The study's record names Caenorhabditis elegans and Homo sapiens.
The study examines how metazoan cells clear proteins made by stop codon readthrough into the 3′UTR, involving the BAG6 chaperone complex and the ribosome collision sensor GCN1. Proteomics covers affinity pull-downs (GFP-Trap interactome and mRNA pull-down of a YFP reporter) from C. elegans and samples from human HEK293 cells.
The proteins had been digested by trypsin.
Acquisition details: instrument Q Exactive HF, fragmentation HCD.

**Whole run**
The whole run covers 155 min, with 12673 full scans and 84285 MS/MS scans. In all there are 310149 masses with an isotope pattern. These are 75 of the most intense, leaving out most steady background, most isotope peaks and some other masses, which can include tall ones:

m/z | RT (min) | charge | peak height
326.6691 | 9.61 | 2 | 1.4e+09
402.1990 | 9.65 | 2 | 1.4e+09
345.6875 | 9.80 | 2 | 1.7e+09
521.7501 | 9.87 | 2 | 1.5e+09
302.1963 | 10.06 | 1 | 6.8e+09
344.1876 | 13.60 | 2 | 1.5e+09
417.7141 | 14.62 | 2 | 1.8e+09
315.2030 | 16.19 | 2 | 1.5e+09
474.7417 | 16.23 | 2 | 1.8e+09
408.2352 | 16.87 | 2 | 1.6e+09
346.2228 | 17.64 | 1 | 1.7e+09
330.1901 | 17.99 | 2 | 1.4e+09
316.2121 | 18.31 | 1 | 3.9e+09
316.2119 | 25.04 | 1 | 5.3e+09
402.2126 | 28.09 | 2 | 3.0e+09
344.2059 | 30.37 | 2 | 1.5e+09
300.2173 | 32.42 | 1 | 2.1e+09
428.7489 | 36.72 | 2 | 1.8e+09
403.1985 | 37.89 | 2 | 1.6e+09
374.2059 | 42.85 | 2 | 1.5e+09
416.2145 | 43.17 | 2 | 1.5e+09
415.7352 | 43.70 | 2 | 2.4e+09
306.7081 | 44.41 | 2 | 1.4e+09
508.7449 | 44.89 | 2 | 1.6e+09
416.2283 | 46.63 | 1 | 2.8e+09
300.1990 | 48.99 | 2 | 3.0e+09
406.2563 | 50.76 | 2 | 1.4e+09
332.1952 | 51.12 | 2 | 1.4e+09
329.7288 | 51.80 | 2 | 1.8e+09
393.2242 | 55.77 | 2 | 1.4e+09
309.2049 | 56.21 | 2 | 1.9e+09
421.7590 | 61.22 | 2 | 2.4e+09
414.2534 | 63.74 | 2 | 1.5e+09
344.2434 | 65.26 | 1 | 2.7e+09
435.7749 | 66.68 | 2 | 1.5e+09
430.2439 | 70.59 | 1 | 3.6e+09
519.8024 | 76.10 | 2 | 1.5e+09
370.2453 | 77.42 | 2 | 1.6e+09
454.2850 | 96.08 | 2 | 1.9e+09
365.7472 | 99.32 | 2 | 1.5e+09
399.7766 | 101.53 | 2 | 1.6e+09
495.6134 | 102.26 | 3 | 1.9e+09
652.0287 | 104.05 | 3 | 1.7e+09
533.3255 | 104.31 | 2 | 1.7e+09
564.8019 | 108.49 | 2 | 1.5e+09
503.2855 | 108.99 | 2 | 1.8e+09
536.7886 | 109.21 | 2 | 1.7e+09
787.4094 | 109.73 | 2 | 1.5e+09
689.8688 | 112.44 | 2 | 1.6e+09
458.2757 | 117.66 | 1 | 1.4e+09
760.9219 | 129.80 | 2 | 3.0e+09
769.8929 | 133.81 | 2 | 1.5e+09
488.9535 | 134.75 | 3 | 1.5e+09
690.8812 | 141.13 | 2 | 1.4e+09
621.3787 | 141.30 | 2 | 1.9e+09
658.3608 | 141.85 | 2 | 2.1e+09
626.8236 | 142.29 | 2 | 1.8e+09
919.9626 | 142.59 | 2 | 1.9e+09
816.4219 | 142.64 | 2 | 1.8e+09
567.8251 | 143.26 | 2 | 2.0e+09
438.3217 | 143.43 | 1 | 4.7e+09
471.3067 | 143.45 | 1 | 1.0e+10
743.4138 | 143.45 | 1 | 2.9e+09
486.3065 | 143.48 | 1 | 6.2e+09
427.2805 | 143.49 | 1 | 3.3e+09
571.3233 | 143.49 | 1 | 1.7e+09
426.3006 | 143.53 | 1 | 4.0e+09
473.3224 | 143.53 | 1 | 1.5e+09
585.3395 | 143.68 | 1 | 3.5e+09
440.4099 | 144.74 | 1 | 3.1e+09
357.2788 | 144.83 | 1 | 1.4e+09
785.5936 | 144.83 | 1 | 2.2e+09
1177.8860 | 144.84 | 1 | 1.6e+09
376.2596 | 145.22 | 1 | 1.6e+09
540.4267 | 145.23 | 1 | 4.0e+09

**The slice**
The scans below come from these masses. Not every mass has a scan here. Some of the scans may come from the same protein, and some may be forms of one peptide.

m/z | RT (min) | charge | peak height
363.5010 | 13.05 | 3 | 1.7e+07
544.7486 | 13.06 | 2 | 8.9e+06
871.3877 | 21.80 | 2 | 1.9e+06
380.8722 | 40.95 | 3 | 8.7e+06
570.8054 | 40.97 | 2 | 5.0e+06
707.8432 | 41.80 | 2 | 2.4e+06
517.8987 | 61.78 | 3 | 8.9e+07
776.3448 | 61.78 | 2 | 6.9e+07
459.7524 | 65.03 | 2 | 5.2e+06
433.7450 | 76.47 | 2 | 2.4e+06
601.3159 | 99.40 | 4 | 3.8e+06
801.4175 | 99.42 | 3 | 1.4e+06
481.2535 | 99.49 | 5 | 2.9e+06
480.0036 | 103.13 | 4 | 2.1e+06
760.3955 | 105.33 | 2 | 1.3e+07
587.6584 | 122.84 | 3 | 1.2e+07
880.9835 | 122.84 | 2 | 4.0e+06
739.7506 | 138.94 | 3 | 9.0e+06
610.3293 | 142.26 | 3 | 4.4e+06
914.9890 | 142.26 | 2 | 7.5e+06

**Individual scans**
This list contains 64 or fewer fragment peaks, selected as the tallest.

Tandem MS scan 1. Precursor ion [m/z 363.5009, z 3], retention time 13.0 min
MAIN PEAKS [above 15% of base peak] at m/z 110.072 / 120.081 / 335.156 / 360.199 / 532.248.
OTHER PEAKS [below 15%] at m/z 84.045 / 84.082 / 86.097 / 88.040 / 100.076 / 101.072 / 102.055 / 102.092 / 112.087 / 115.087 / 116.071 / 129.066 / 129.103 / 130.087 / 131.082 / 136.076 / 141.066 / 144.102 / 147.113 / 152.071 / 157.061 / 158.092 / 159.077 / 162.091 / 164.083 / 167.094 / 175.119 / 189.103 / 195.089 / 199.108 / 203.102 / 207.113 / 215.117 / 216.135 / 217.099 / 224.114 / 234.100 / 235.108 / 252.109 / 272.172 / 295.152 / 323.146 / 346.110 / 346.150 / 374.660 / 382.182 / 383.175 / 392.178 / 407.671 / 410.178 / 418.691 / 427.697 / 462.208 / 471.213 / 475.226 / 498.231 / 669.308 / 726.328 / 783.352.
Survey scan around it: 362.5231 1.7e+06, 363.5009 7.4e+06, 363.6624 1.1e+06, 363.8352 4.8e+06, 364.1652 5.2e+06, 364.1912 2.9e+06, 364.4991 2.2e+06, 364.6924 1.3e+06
Shortlist:
* FSAGGHGDGAGR - 0.99
Peaks accounted for:
- y1, 175.12
- y4, 360.20
- y5, 475.23
- y6, 532.25
- y7, 669.31
- y7 2+, 335.16
- y8, 726.33
- y9, 783.35
- y9 2+, 392.18
- y10 2+, 427.70
- y11 2+, 471.21
- b2, 235.11
- y1-NH3, 158.09
- y2-NH3, 215.12
- y9-H2O 2+, 383.18
- y10-H2O 2+, 418.69
- y11-H2O 2+, 462.21
- b2-H2O, 217.10
- a2, 207.11
- int AG-CO, 101.07
- int AG, 129.07
- int SA-CO, 131.08
- int SA-H2O, 141.07
- int SA, 159.08
- int GH-CO, 167.09
- int GH, 195.09
- int GGH, 252.11
- int AGGH, 323.15
- D immonium, 88.04
- H immonium, 110.07
- R-NH3 immonium, 112.09
- F immonium, 120.08

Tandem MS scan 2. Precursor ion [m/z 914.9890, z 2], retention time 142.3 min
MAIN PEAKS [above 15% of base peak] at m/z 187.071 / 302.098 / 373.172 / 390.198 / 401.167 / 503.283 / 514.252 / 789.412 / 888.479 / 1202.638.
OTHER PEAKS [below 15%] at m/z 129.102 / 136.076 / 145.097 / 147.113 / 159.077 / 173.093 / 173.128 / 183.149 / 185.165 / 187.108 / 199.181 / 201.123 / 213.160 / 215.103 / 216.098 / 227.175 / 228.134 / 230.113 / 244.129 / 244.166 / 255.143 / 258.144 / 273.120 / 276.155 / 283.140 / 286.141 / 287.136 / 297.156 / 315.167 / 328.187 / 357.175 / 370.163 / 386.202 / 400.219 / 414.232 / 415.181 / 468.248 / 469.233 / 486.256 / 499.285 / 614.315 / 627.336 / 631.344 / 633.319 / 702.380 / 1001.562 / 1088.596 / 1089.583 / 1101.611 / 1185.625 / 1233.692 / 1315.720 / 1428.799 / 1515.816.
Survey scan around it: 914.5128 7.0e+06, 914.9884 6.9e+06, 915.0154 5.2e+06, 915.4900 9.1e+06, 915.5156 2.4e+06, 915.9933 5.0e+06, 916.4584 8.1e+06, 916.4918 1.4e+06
Shortlist:
* DADVLINSIVSAQLNEK - 0.99
Peaks accounted for:
- y1, 147.11
- y2, 276.16
- y3, 390.20
- y4, 503.28
- y5, 631.34
- y6, 702.38
- y7, 789.41
- y8, 888.48
- y9, 1001.56
- y10, 1088.60
- y11, 1202.64
- y12, 1315.72
- y13, 1428.80
- b2, 187.07
- b3, 302.10
- b4, 401.17
- b5, 514.25
- b6, 627.34
- y1-H2O, 129.10
- y2-H2O, 258.14
- y3-NH3, 373.17
- y4-NH3, 486.26
- y5-NH3, 614.32
- a2, 159.08
- int SI-CO, 173.13
- int VL-CO, 185.17
- int VS, 187.11
- int LI-CO, 199.18
- int SI, 201.12
- int VL, 213.16
- int DV, 215.10
- int LI, 227.18
- int IN, 228.13
- int ADV, 286.14
- int SAQ, 287.14
- int INS-H2O, 297.16
- int INS, 315.17
- int DVL, 328.19
- int LNE, 357.18
- int VSAQ, 386.20
- int SAQL, 400.22
- int NSIV, 414.23

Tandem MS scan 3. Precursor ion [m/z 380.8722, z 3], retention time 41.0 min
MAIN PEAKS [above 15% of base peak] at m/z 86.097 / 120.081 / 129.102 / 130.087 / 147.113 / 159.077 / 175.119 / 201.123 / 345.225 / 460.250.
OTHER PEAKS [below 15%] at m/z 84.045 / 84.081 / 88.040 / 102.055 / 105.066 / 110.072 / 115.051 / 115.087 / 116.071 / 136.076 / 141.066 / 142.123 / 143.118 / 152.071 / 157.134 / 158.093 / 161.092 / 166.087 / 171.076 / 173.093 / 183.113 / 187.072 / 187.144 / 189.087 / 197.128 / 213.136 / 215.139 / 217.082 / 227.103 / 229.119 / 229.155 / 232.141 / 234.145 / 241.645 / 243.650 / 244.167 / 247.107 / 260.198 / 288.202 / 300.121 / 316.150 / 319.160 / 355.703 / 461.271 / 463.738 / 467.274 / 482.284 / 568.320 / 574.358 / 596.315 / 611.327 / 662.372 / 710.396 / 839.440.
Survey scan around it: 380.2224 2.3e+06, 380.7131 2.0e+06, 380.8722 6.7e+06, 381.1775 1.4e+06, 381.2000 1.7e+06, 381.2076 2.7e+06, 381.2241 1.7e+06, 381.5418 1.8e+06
Shortlist:
* ITSEVEHLGR - 0.99
Peaks accounted for:
- y1, 175.12
- y2, 232.14
- y3, 345.23
- y4, 482.28
- y4 2+, 241.65
- y5, 611.33
- y6, 710.40
- y6 2+, 355.70
- y7, 839.44
- y8 2+, 463.74
- b2, 215.14
- y1-NH3, 158.09
- b2-H2O, 197.13
- a2, 187.14
- int SEV, 316.15
- E-H2O immonium, 84.05
- L/I immonium, 86.10
- E immonium, 102.06
- H immonium, 110.07

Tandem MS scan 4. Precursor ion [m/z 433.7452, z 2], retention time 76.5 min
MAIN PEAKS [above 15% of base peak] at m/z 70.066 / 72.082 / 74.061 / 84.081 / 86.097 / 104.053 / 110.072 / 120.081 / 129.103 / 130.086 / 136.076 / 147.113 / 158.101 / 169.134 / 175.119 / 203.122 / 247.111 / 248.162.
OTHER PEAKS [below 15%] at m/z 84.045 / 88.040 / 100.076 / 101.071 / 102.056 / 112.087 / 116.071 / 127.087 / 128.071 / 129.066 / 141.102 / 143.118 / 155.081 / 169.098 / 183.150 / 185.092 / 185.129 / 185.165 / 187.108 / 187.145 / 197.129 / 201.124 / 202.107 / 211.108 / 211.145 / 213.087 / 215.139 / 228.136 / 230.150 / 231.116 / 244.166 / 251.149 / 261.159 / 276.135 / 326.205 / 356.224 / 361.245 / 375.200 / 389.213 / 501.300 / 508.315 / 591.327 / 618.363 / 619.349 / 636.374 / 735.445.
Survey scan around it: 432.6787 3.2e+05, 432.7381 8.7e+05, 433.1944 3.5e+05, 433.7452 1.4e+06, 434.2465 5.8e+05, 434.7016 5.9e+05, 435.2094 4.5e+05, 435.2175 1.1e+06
Shortlist:
* MVQFLTK - 0.99
Peaks accounted for:
- y1, 147.11
- y2, 248.16
- y3, 361.25
- y4, 508.32
- y5, 636.37
- y6, 735.45
- b2, 231.12
- y1-H2O, 129.10
- y1-NH3, 130.09
- y2-H2O, 230.15
- y5-H2O, 618.36
- y5-NH3, 619.35
- a2, 203.12
- int LT-CO, 187.15
- int LT-H2O, 197.13
- int LT, 215.14
- int VQ, 228.14
- int FL, 261.16
- int QF, 276.14
- V immonium, 72.08
- T immonium, 74.06
- Q-NH3 immonium, 84.05
- K-NH3 immonium, 84.08
- L/I immonium, 86.10
- Q immonium, 101.07
- M immonium, 104.05
- F immonium, 120.08

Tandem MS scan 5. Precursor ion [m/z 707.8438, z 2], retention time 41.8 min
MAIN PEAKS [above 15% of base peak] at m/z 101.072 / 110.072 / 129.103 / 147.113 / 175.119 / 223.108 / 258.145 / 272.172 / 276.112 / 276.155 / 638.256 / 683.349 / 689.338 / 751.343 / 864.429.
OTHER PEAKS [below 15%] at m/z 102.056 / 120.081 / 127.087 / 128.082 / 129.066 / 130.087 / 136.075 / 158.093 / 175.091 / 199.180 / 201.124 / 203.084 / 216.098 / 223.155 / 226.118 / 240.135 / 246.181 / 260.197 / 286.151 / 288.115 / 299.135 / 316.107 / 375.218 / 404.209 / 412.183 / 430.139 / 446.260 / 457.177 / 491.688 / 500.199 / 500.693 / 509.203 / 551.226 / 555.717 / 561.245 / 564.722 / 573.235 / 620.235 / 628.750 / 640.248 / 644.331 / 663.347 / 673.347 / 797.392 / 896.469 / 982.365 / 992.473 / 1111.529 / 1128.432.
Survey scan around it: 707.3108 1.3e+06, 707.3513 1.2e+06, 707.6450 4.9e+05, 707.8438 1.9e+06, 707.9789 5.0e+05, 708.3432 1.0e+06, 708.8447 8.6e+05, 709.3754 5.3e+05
Shortlist:
* AMTGSAVNPQADPR - 0.99
Peaks accounted for:
- y1, 175.12
- y2, 272.17
- y6, 683.35
- y7, 797.39
- y8, 896.47
- b2, 203.08
- y1-NH3, 158.09
- a2, 175.09
- int GSA, 216.10
- int SAV-H2O, 240.14
- int SAV, 258.15
- int PQAD, 412.18
- Q immonium, 101.07

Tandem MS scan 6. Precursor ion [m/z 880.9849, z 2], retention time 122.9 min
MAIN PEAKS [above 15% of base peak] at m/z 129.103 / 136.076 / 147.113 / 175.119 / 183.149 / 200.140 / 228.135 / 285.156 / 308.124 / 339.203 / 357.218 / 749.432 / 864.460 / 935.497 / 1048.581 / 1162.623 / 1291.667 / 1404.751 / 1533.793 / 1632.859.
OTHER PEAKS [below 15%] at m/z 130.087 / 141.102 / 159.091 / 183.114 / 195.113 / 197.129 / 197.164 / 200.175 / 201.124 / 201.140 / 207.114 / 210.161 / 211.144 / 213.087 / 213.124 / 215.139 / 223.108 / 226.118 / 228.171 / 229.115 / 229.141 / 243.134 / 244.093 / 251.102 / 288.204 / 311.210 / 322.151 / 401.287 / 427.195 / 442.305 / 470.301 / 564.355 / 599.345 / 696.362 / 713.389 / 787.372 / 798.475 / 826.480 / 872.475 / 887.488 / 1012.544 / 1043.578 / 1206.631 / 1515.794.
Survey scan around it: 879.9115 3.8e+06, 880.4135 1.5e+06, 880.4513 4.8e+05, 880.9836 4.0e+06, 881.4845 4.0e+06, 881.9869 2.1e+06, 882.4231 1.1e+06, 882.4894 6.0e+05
Shortlist:
* KVELENIADGQYLLR - 0.99
Peaks accounted for:
- y1, 175.12
- y2, 288.20
- y3, 401.29
- y4, 564.36
- y6, 749.43
- y7, 864.46
- y8, 935.50
- y9, 1048.58
- y10, 1162.62
- y11, 1291.67
- y12, 1404.75
- y13, 1533.79
- y14, 1632.86
- b2, 228.17
- b4, 470.30
- b5, 599.35
- b6, 713.39
- y13-H2O, 1515.79
- b2-H2O, 210.16
- b2-NH3, 211.14
- b3-H2O, 339.20
- b6-NH3, 696.36
- a2, 200.18
- a4, 442.31
- p-NH3 2+, 872.48
- int NI-CO, 200.14
- int EL-CO, 215.14
- int NI, 228.14
- int EL, 243.13
- int EN, 244.09
- Y immonium, 136.08

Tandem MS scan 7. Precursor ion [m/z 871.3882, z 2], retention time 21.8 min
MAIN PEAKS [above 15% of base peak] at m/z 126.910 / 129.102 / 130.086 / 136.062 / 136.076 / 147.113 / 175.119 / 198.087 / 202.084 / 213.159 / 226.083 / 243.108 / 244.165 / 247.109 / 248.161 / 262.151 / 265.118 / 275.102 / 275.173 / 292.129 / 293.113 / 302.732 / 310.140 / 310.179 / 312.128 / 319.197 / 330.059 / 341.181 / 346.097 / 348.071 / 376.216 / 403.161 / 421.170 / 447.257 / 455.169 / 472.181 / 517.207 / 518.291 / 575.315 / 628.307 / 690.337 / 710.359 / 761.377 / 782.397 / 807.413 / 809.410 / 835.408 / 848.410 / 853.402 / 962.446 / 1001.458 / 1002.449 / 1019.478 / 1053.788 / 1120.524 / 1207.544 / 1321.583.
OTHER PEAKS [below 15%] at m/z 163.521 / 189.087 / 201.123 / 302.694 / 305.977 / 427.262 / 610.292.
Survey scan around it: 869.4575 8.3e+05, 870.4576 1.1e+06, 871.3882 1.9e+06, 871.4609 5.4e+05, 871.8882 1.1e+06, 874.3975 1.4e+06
Shortlist:
* EYQNSTGNSADGAAGATK - 0.99
Peaks accounted for:
- y1, 147.11
- y2, 248.16
- y3, 319.20
- y4, 376.22
- y5, 447.26
- y6, 518.29
- y7, 575.32
- y8, 690.34
- y9, 761.38
- y10, 848.41
- y11, 962.45
- y12, 1019.48
- y13, 1120.52
- y14, 1207.54
- y15, 1321.58
- b2, 293.11
- b3, 421.17
- y1-H2O, 129.10
- y1-NH3, 130.09
- y12-H2O, 1001.46
- y12-NH3, 1002.45
- b2-H2O, 275.10
- b3-H2O, 403.16
- b4-H2O, 517.21
- a2, 265.12
- int ST, 189.09
- int NS, 202.08
- int QN, 243.11
- int YQ, 292.13
- Y immonium, 136.08

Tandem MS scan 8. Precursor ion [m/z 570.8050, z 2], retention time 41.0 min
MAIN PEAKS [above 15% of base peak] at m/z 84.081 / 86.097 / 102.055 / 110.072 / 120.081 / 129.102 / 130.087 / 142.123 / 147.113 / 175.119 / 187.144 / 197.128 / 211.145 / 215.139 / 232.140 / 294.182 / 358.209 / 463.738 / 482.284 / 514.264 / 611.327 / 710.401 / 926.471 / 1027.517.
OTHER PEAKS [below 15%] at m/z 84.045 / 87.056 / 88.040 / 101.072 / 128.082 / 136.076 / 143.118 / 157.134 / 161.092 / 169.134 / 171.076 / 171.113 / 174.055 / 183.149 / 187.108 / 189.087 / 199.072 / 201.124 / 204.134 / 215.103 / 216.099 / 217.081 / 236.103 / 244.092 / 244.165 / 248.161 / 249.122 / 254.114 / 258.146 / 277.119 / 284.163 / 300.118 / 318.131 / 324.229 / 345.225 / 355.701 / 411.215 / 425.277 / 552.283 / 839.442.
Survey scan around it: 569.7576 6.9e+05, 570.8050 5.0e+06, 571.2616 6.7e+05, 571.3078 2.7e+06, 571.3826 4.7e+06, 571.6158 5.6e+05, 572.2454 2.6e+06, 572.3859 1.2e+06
The same neutral mass as scan 3, at another charge and at about the same time. Shared peaks include scan 3's y2, y3, y4, y5, y6, y6 2+, y7 and y8 2+.
Shortlist:
* ITSEVEHLGR - 0.99
Peaks accounted for:
- y1, 175.12
- y2, 232.14
- y3, 345.23
- y4, 482.28
- y5, 611.33
- y6, 710.40
- y6 2+, 355.70
- y7, 839.44
- y8, 926.47
- y8 2+, 463.74
- y9, 1027.52
- y9 2+, 514.26
- b2, 215.14
- y7-H2O 2+, 411.22
- b2-H2O, 197.13
- b3-H2O, 284.16
- a2, 187.14
- int LG-CO, 143.12
- int TS-CO, 161.09
- int TS-H2O, 171.08
- int LG, 171.11
- int TS, 189.09
- int SE-H2O, 199.07
- int SE, 217.08
- int TSE-H2O, 300.12
- int TSE, 318.13
- E-H2O immonium, 84.05
- L/I immonium, 86.10
- E immonium, 102.06
- H immonium, 110.07

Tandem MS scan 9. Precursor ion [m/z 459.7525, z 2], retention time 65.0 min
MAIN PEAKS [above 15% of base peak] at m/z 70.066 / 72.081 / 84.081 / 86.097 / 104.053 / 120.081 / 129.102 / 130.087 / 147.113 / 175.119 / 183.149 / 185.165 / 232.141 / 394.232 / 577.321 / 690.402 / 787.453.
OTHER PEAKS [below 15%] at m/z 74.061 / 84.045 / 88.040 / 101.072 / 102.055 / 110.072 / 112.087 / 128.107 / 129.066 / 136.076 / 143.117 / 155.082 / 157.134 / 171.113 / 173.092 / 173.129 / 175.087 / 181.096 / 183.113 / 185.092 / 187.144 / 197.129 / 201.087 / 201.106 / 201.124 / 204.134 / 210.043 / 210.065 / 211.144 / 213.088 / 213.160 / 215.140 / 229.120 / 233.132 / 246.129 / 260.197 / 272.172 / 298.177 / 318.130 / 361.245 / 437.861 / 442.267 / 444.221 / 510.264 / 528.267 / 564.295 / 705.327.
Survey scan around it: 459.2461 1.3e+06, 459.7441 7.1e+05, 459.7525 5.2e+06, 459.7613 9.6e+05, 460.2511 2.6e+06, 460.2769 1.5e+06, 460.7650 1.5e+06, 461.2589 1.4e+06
Shortlist:
* MPLSETLK - 0.99
Peaks accounted for:
- y1, 147.11
- y2, 260.20
- y3, 361.25
- y5, 577.32
- y6, 690.40
- y7, 787.45
- y7 2+, 394.23
- y1-H2O, 129.10
- y1-NH3, 130.09
- a2, 201.11
- int LS-CO, 173.13
- int LS-H2O, 183.11
- int PL-CO, 183.15
- int TL-CO, 187.14
- int TL-H2O, 197.13
- int LS, 201.12
- int PL, 211.14
- int TL, 215.14
- int PLS, 298.18
- int SET, 318.13
- int PLSET, 528.27
- P immonium, 70.07
- T immonium, 74.06
- E-H2O immonium, 84.05
- K-NH3 immonium, 84.08
- L/I immonium, 86.10
- E immonium, 102.06
- M immonium, 104.05

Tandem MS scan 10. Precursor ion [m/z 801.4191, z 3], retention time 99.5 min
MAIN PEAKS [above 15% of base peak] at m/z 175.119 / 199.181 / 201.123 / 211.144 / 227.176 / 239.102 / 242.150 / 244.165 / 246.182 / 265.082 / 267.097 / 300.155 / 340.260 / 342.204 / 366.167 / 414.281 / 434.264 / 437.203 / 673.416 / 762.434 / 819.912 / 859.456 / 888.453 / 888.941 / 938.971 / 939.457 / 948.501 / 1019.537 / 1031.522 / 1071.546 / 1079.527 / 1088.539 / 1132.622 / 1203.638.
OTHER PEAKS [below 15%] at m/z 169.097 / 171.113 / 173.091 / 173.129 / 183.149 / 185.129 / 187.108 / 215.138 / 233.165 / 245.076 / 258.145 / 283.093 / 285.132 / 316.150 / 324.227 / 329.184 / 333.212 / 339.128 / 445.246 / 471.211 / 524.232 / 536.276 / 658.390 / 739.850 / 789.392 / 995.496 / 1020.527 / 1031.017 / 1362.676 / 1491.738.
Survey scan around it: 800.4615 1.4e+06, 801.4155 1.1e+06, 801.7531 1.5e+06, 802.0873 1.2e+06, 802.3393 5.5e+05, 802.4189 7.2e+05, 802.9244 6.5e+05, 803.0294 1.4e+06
Shortlist:
* LIDALTHFEYKPDQAREEVK - 0.99
Peaks accounted for:
- y2, 246.18
- y7, 859.46
- y9, 1071.55
- y9 2+, 536.28
- y11, 1362.68
- y12, 1491.74
- y13 2+, 819.91
- y14 2+, 888.45
- y15 2+, 938.97
- y16 2+, 995.50
- y17 2+, 1031.02
- y18 2+, 1088.54
- b2, 227.18
- b3, 342.20
- y18-H2O 2+, 1079.53
- a2, 199.18
- int IDA, 300.16
- y17 2+ isotope, 1031.52

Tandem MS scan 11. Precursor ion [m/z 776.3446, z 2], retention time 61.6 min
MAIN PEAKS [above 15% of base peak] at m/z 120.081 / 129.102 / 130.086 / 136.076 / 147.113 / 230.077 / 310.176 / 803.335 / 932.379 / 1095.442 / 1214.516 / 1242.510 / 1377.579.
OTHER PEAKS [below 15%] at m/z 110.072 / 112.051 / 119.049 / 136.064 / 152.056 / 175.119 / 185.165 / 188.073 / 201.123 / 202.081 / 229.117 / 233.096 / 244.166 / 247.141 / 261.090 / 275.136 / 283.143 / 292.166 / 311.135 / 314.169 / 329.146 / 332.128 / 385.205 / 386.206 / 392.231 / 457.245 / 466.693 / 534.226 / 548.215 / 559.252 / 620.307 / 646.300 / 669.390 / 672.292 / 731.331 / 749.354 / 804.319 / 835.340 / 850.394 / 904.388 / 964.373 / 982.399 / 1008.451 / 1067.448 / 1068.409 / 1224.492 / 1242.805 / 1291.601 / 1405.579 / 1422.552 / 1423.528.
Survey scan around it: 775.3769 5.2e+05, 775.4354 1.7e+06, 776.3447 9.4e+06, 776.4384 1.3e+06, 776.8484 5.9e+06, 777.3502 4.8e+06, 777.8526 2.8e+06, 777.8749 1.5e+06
Shortlist:
* MEAAREDEYFYK - 0.99
Peaks accounted for:
- y1, 147.11
- y2, 310.18
- y3, 457.25
- y4, 620.31
- y5, 749.35
- y10, 1291.60
- y10 2+, 646.30
- b2, 261.09
- b3, 332.13
- b7, 803.34
- b8, 932.38
- b8 2+, 466.69
- b9, 1095.44
- b10, 1242.51
- b11, 1405.58
- y1-H2O, 129.10
- y1-NH3, 130.09
- y2-H2O, 292.17
- b10-H2O, 1224.49
- a2, 233.10
- a8, 904.39
- a9, 1067.45
- a10, 1214.52
- a11, 1377.58
- F immonium, 120.08
- Y immonium, 136.08

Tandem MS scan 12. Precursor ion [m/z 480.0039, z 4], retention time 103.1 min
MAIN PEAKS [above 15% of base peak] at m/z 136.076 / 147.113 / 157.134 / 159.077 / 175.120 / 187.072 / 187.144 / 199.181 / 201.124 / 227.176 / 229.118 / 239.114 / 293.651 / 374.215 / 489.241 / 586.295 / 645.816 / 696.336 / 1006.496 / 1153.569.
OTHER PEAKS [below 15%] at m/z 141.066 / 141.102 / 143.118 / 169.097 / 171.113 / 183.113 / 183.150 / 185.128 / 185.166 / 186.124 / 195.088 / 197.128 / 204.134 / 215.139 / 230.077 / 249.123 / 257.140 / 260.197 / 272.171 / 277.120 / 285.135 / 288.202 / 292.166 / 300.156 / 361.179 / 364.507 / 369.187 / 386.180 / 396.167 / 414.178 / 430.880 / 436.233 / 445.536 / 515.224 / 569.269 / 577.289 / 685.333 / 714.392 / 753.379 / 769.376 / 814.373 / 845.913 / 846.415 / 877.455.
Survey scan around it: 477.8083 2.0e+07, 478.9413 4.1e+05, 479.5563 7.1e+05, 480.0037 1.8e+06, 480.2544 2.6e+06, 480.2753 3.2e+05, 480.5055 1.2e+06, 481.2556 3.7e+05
Compared with scan 10, this peptide measures about 485.25 Da lighter. Recurring here: scan 10's b2. Shifted by that mass, divided by the ion's charge: that scan's y7 to 374.22 (y3 here), y9 to 586.30 (y5 here), y9 2+ to 293.65 (y5 2+ here), y12 to 1006.50 (y8 here), y13 2+ to 577.29 (y9 2+ here).
Shortlist:
* LIDALTHFEYKPDQAR - 0.99
Peaks accounted for:
- y1, 175.12
- y3, 374.22
- y4, 489.24
- y5, 586.30
- y5 2+, 293.65
- y6, 714.39
- y7, 877.46
- y8, 1006.50
- y9, 1153.57
- y9 2+, 577.29
- y10 2+, 645.82
- y10 3+, 430.88
- y11 2+, 696.34
- y14 2+, 845.91
- b2, 227.18
- y5-NH3, 569.27
- y5-NH3 2+, 285.14
- a2, 199.18
- int AL-CO, 157.13
- int DA-CO, 159.08
- int AL, 185.13
- int DA, 187.07
- int LT-CO, 187.14
- int LT-H2O, 197.13
- int ID-CO, 201.12
- int LT, 215.14
- int ID, 229.12
- int TH, 239.11
- int FE-CO, 249.12
- int FE, 277.12
- int YK, 292.17
- int IDA, 300.16
- int THF, 386.18
- int HFE-H2O, 396.17
- int HFE, 414.18
- int THFE, 515.22
- Y immonium, 136.08
- y14 2+ isotope, 846.42

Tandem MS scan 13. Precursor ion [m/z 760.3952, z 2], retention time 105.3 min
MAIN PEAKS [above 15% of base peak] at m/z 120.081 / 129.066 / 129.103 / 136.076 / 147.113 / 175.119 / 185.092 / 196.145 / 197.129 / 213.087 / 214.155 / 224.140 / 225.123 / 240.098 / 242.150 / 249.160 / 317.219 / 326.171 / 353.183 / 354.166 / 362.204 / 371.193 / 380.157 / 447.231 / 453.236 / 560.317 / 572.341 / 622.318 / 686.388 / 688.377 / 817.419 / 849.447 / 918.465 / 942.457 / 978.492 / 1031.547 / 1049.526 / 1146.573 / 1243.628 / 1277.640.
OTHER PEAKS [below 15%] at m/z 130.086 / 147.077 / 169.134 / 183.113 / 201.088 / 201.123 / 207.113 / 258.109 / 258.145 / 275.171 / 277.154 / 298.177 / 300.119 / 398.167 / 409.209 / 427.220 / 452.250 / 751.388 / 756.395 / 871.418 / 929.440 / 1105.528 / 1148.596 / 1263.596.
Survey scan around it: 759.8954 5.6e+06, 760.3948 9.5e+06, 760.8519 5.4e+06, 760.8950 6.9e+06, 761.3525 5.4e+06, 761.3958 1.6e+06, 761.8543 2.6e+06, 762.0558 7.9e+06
Shortlist:
* LYPDLTEQISNAR - 0.99
Peaks accounted for:
- y1, 175.12
- y4, 447.23
- y5, 560.32
- y6, 688.38
- y7, 817.42
- y7 2+, 409.21
- y8, 918.47
- y9, 1031.55
- y10, 1146.57
- y11, 1243.63
- y11 2+, 622.32
- b2, 277.15
- b8-H2O, 942.46
- a2, 249.16
- p-H2O 2+, 751.39
- int PDL, 326.17
- int PDLT, 427.22
- Y immonium, 136.08
Further peaks fit a co-eluting peptide: QIEVAEYNPLSQK (2+), giving y1 147.11, b2 242.15, y2 275.17, y3 362.20, b3 371.19, y5 572.34, y6 686.39, y7 849.45, y8 978.49, y9 1049.53, y10 1148.60, y11 1277.64

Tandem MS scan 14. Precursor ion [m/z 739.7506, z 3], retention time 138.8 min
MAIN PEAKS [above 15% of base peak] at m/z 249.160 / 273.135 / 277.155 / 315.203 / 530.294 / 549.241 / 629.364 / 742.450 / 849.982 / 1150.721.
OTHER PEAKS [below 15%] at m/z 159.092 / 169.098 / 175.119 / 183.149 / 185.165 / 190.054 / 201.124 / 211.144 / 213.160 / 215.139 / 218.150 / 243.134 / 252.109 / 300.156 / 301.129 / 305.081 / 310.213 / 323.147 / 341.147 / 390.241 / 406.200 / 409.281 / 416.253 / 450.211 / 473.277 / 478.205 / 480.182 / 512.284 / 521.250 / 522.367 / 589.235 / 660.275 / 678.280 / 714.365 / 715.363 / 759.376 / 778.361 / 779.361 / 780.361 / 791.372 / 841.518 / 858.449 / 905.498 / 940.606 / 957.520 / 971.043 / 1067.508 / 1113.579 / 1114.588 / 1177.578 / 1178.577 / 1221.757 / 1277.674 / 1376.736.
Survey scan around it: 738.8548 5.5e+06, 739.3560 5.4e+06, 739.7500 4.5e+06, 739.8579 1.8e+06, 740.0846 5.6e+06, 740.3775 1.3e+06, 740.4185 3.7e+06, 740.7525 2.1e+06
Shortlist:
* IYLEPENHAPLVVLVGGTPAK - 0.99
Peaks accounted for:
- y2, 218.15
- y3, 315.20
- y4, 416.25
- y5, 473.28
- y6, 530.29
- y7, 629.36
- y8, 742.45
- y9, 841.52
- y12, 1150.72
- y13, 1221.76
- y17 2+, 849.98
- y19 2+, 971.04
- b2, 277.16
- b3, 390.24
- b9, 1067.51
- b11, 1277.67
- b12, 1376.74
- y2-NH3, 201.12
- y6-H2O, 512.28
- y18-H2O 2+, 905.50
- a2, 249.16
- int AP, 169.10
- int PL-CO, 183.15
- int LV-CO, 185.17
- int PL, 211.14
- int LV, 213.16
- int LE-CO, 215.14
- int LE, 243.13
- int NH, 252.11
- int PLV, 310.21
- int NHA, 323.15
- int PEN, 341.15
- int YLE, 406.20
- int PLVV, 409.28
- int PENH, 478.21
- int PLVVL, 522.37
- int PENHA, 549.24

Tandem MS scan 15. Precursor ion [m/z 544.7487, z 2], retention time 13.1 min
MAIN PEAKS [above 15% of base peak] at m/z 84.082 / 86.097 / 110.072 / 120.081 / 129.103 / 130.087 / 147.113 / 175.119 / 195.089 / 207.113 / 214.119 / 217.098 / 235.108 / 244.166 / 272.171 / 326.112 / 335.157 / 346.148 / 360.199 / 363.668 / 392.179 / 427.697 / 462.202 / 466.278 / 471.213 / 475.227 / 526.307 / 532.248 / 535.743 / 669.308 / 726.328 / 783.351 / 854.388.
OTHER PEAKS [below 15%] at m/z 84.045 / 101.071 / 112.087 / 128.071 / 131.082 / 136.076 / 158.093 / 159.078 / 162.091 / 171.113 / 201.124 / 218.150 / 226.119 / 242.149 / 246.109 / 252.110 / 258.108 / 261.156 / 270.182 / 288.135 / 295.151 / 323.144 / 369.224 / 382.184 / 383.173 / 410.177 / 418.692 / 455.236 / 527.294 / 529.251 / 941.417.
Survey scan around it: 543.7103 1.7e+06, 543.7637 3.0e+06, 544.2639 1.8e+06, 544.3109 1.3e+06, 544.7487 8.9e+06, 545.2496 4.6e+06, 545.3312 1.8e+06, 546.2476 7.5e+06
Same neutral mass as scan 1, in a different charge state and at about the same time. Recurring here: scan 1's y6, y7, y7 2+, y8, y9, y9 2+, y10 2+ and y11 2+.
Shortlist:
* FSAGGHGDGAGR - 0.99
Peaks accounted for:
- y1, 175.12
- y4, 360.20
- y5, 475.23
- y6, 532.25
- y7, 669.31
- y7 2+, 335.16
- y8, 726.33
- y8 2+, 363.67
- y9, 783.35
- y9 2+, 392.18
- y10, 854.39
- y10 2+, 427.70
- y11, 941.42
- y11 2+, 471.21
- b2, 235.11
- y1-NH3, 158.09
- y9-H2O 2+, 383.17
- y10-H2O 2+, 418.69
- b2-H2O, 217.10
- b3-H2O, 288.14
- a2, 207.11
- p-H2O 2+, 535.74
- int SA-CO, 131.08
- int SA, 159.08
- int GH, 195.09
- int GGH, 252.11
- int AGGH, 323.14
- H immonium, 110.07
- R-NH3 immonium, 112.09
- F immonium, 120.08

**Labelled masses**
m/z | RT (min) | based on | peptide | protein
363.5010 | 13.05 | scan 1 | FSAGGHGDGAGR | mai-2
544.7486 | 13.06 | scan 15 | FSAGGHGDGAGR | mai-2
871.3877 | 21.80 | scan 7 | EYQNSTGNSADGAAGATK | U3 small nucleolar ribonucleoprotein protein MPP10 (Q9XW58)
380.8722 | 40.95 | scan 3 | ITSEVEHLGR | acdh-11
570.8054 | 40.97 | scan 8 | ITSEVEHLGR | acdh-11
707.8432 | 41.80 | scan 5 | AMTGSAVNPQADPR | emc-3
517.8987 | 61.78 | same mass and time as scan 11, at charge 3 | MEAAREDEYFYK | mai-2
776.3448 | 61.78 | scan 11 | MEAAREDEYFYK | mai-2
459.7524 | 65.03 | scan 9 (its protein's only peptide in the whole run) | MPLSETLK | ArgoN domain-containing protein (Q95PZ6) (rests on one peptide)
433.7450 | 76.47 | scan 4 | MVQFLTK | Torsin-1B (O02163)
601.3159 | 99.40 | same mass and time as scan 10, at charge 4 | LIDALTHFEYKPDQAREEVK | U3 small nucleolar ribonucleoprotein protein MPP10 (Q9XW58)
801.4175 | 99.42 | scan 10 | LIDALTHFEYKPDQAREEVK | U3 small nucleolar ribonucleoprotein protein MPP10 (Q9XW58)
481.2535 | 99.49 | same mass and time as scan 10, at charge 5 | LIDALTHFEYKPDQAREEVK | U3 small nucleolar ribonucleoprotein protein MPP10 (Q9XW58)
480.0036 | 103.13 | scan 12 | LIDALTHFEYKPDQAR | U3 small nucleolar ribonucleoprotein protein MPP10 (Q9XW58)
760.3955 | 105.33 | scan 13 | LYPDLTEQISNAR | Torsin-1B (O02163)
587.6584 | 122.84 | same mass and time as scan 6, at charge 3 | KVELENIADGQYLLR | emc-3
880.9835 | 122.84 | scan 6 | KVELENIADGQYLLR | emc-3
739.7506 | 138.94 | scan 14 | IYLEPENHAPLVVLVGGTPAK | Torsin-1B (O02163)
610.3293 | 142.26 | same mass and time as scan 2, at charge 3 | DADVLINSIVSAQLNEK | cope-1
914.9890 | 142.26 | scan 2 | DADVLINSIVSAQLNEK | cope-1

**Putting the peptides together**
- Scans 1, 11 and 15: 2 peptides of ATPase inhibitor mai-2, mitochondrial (mai-2, O44441). These scans cover residues 18-29 and 47-58 of its 109 residues.
- Scans 4, 13 and 14: 3 peptides of Torsin-1B (CELE_T09B4.2, O02163). These scans cover residues 30-42, 145-165 and 278-284 of its 309 residues.
- Scans 5 and 6: 2 peptides of ER membrane protein complex subunit 3 (emc-3, Q9U1X6). These scans cover residues 41-55 and 202-215 of its 234 residues.
- Scans 7, 10 and 12: 3 peptides of U3 small nucleolar ribonucleoprotein protein MPP10 (CELE_Y75B8A.7, Q9XW58). These scans cover residues 452-469 and 487-506 of its 648 residues.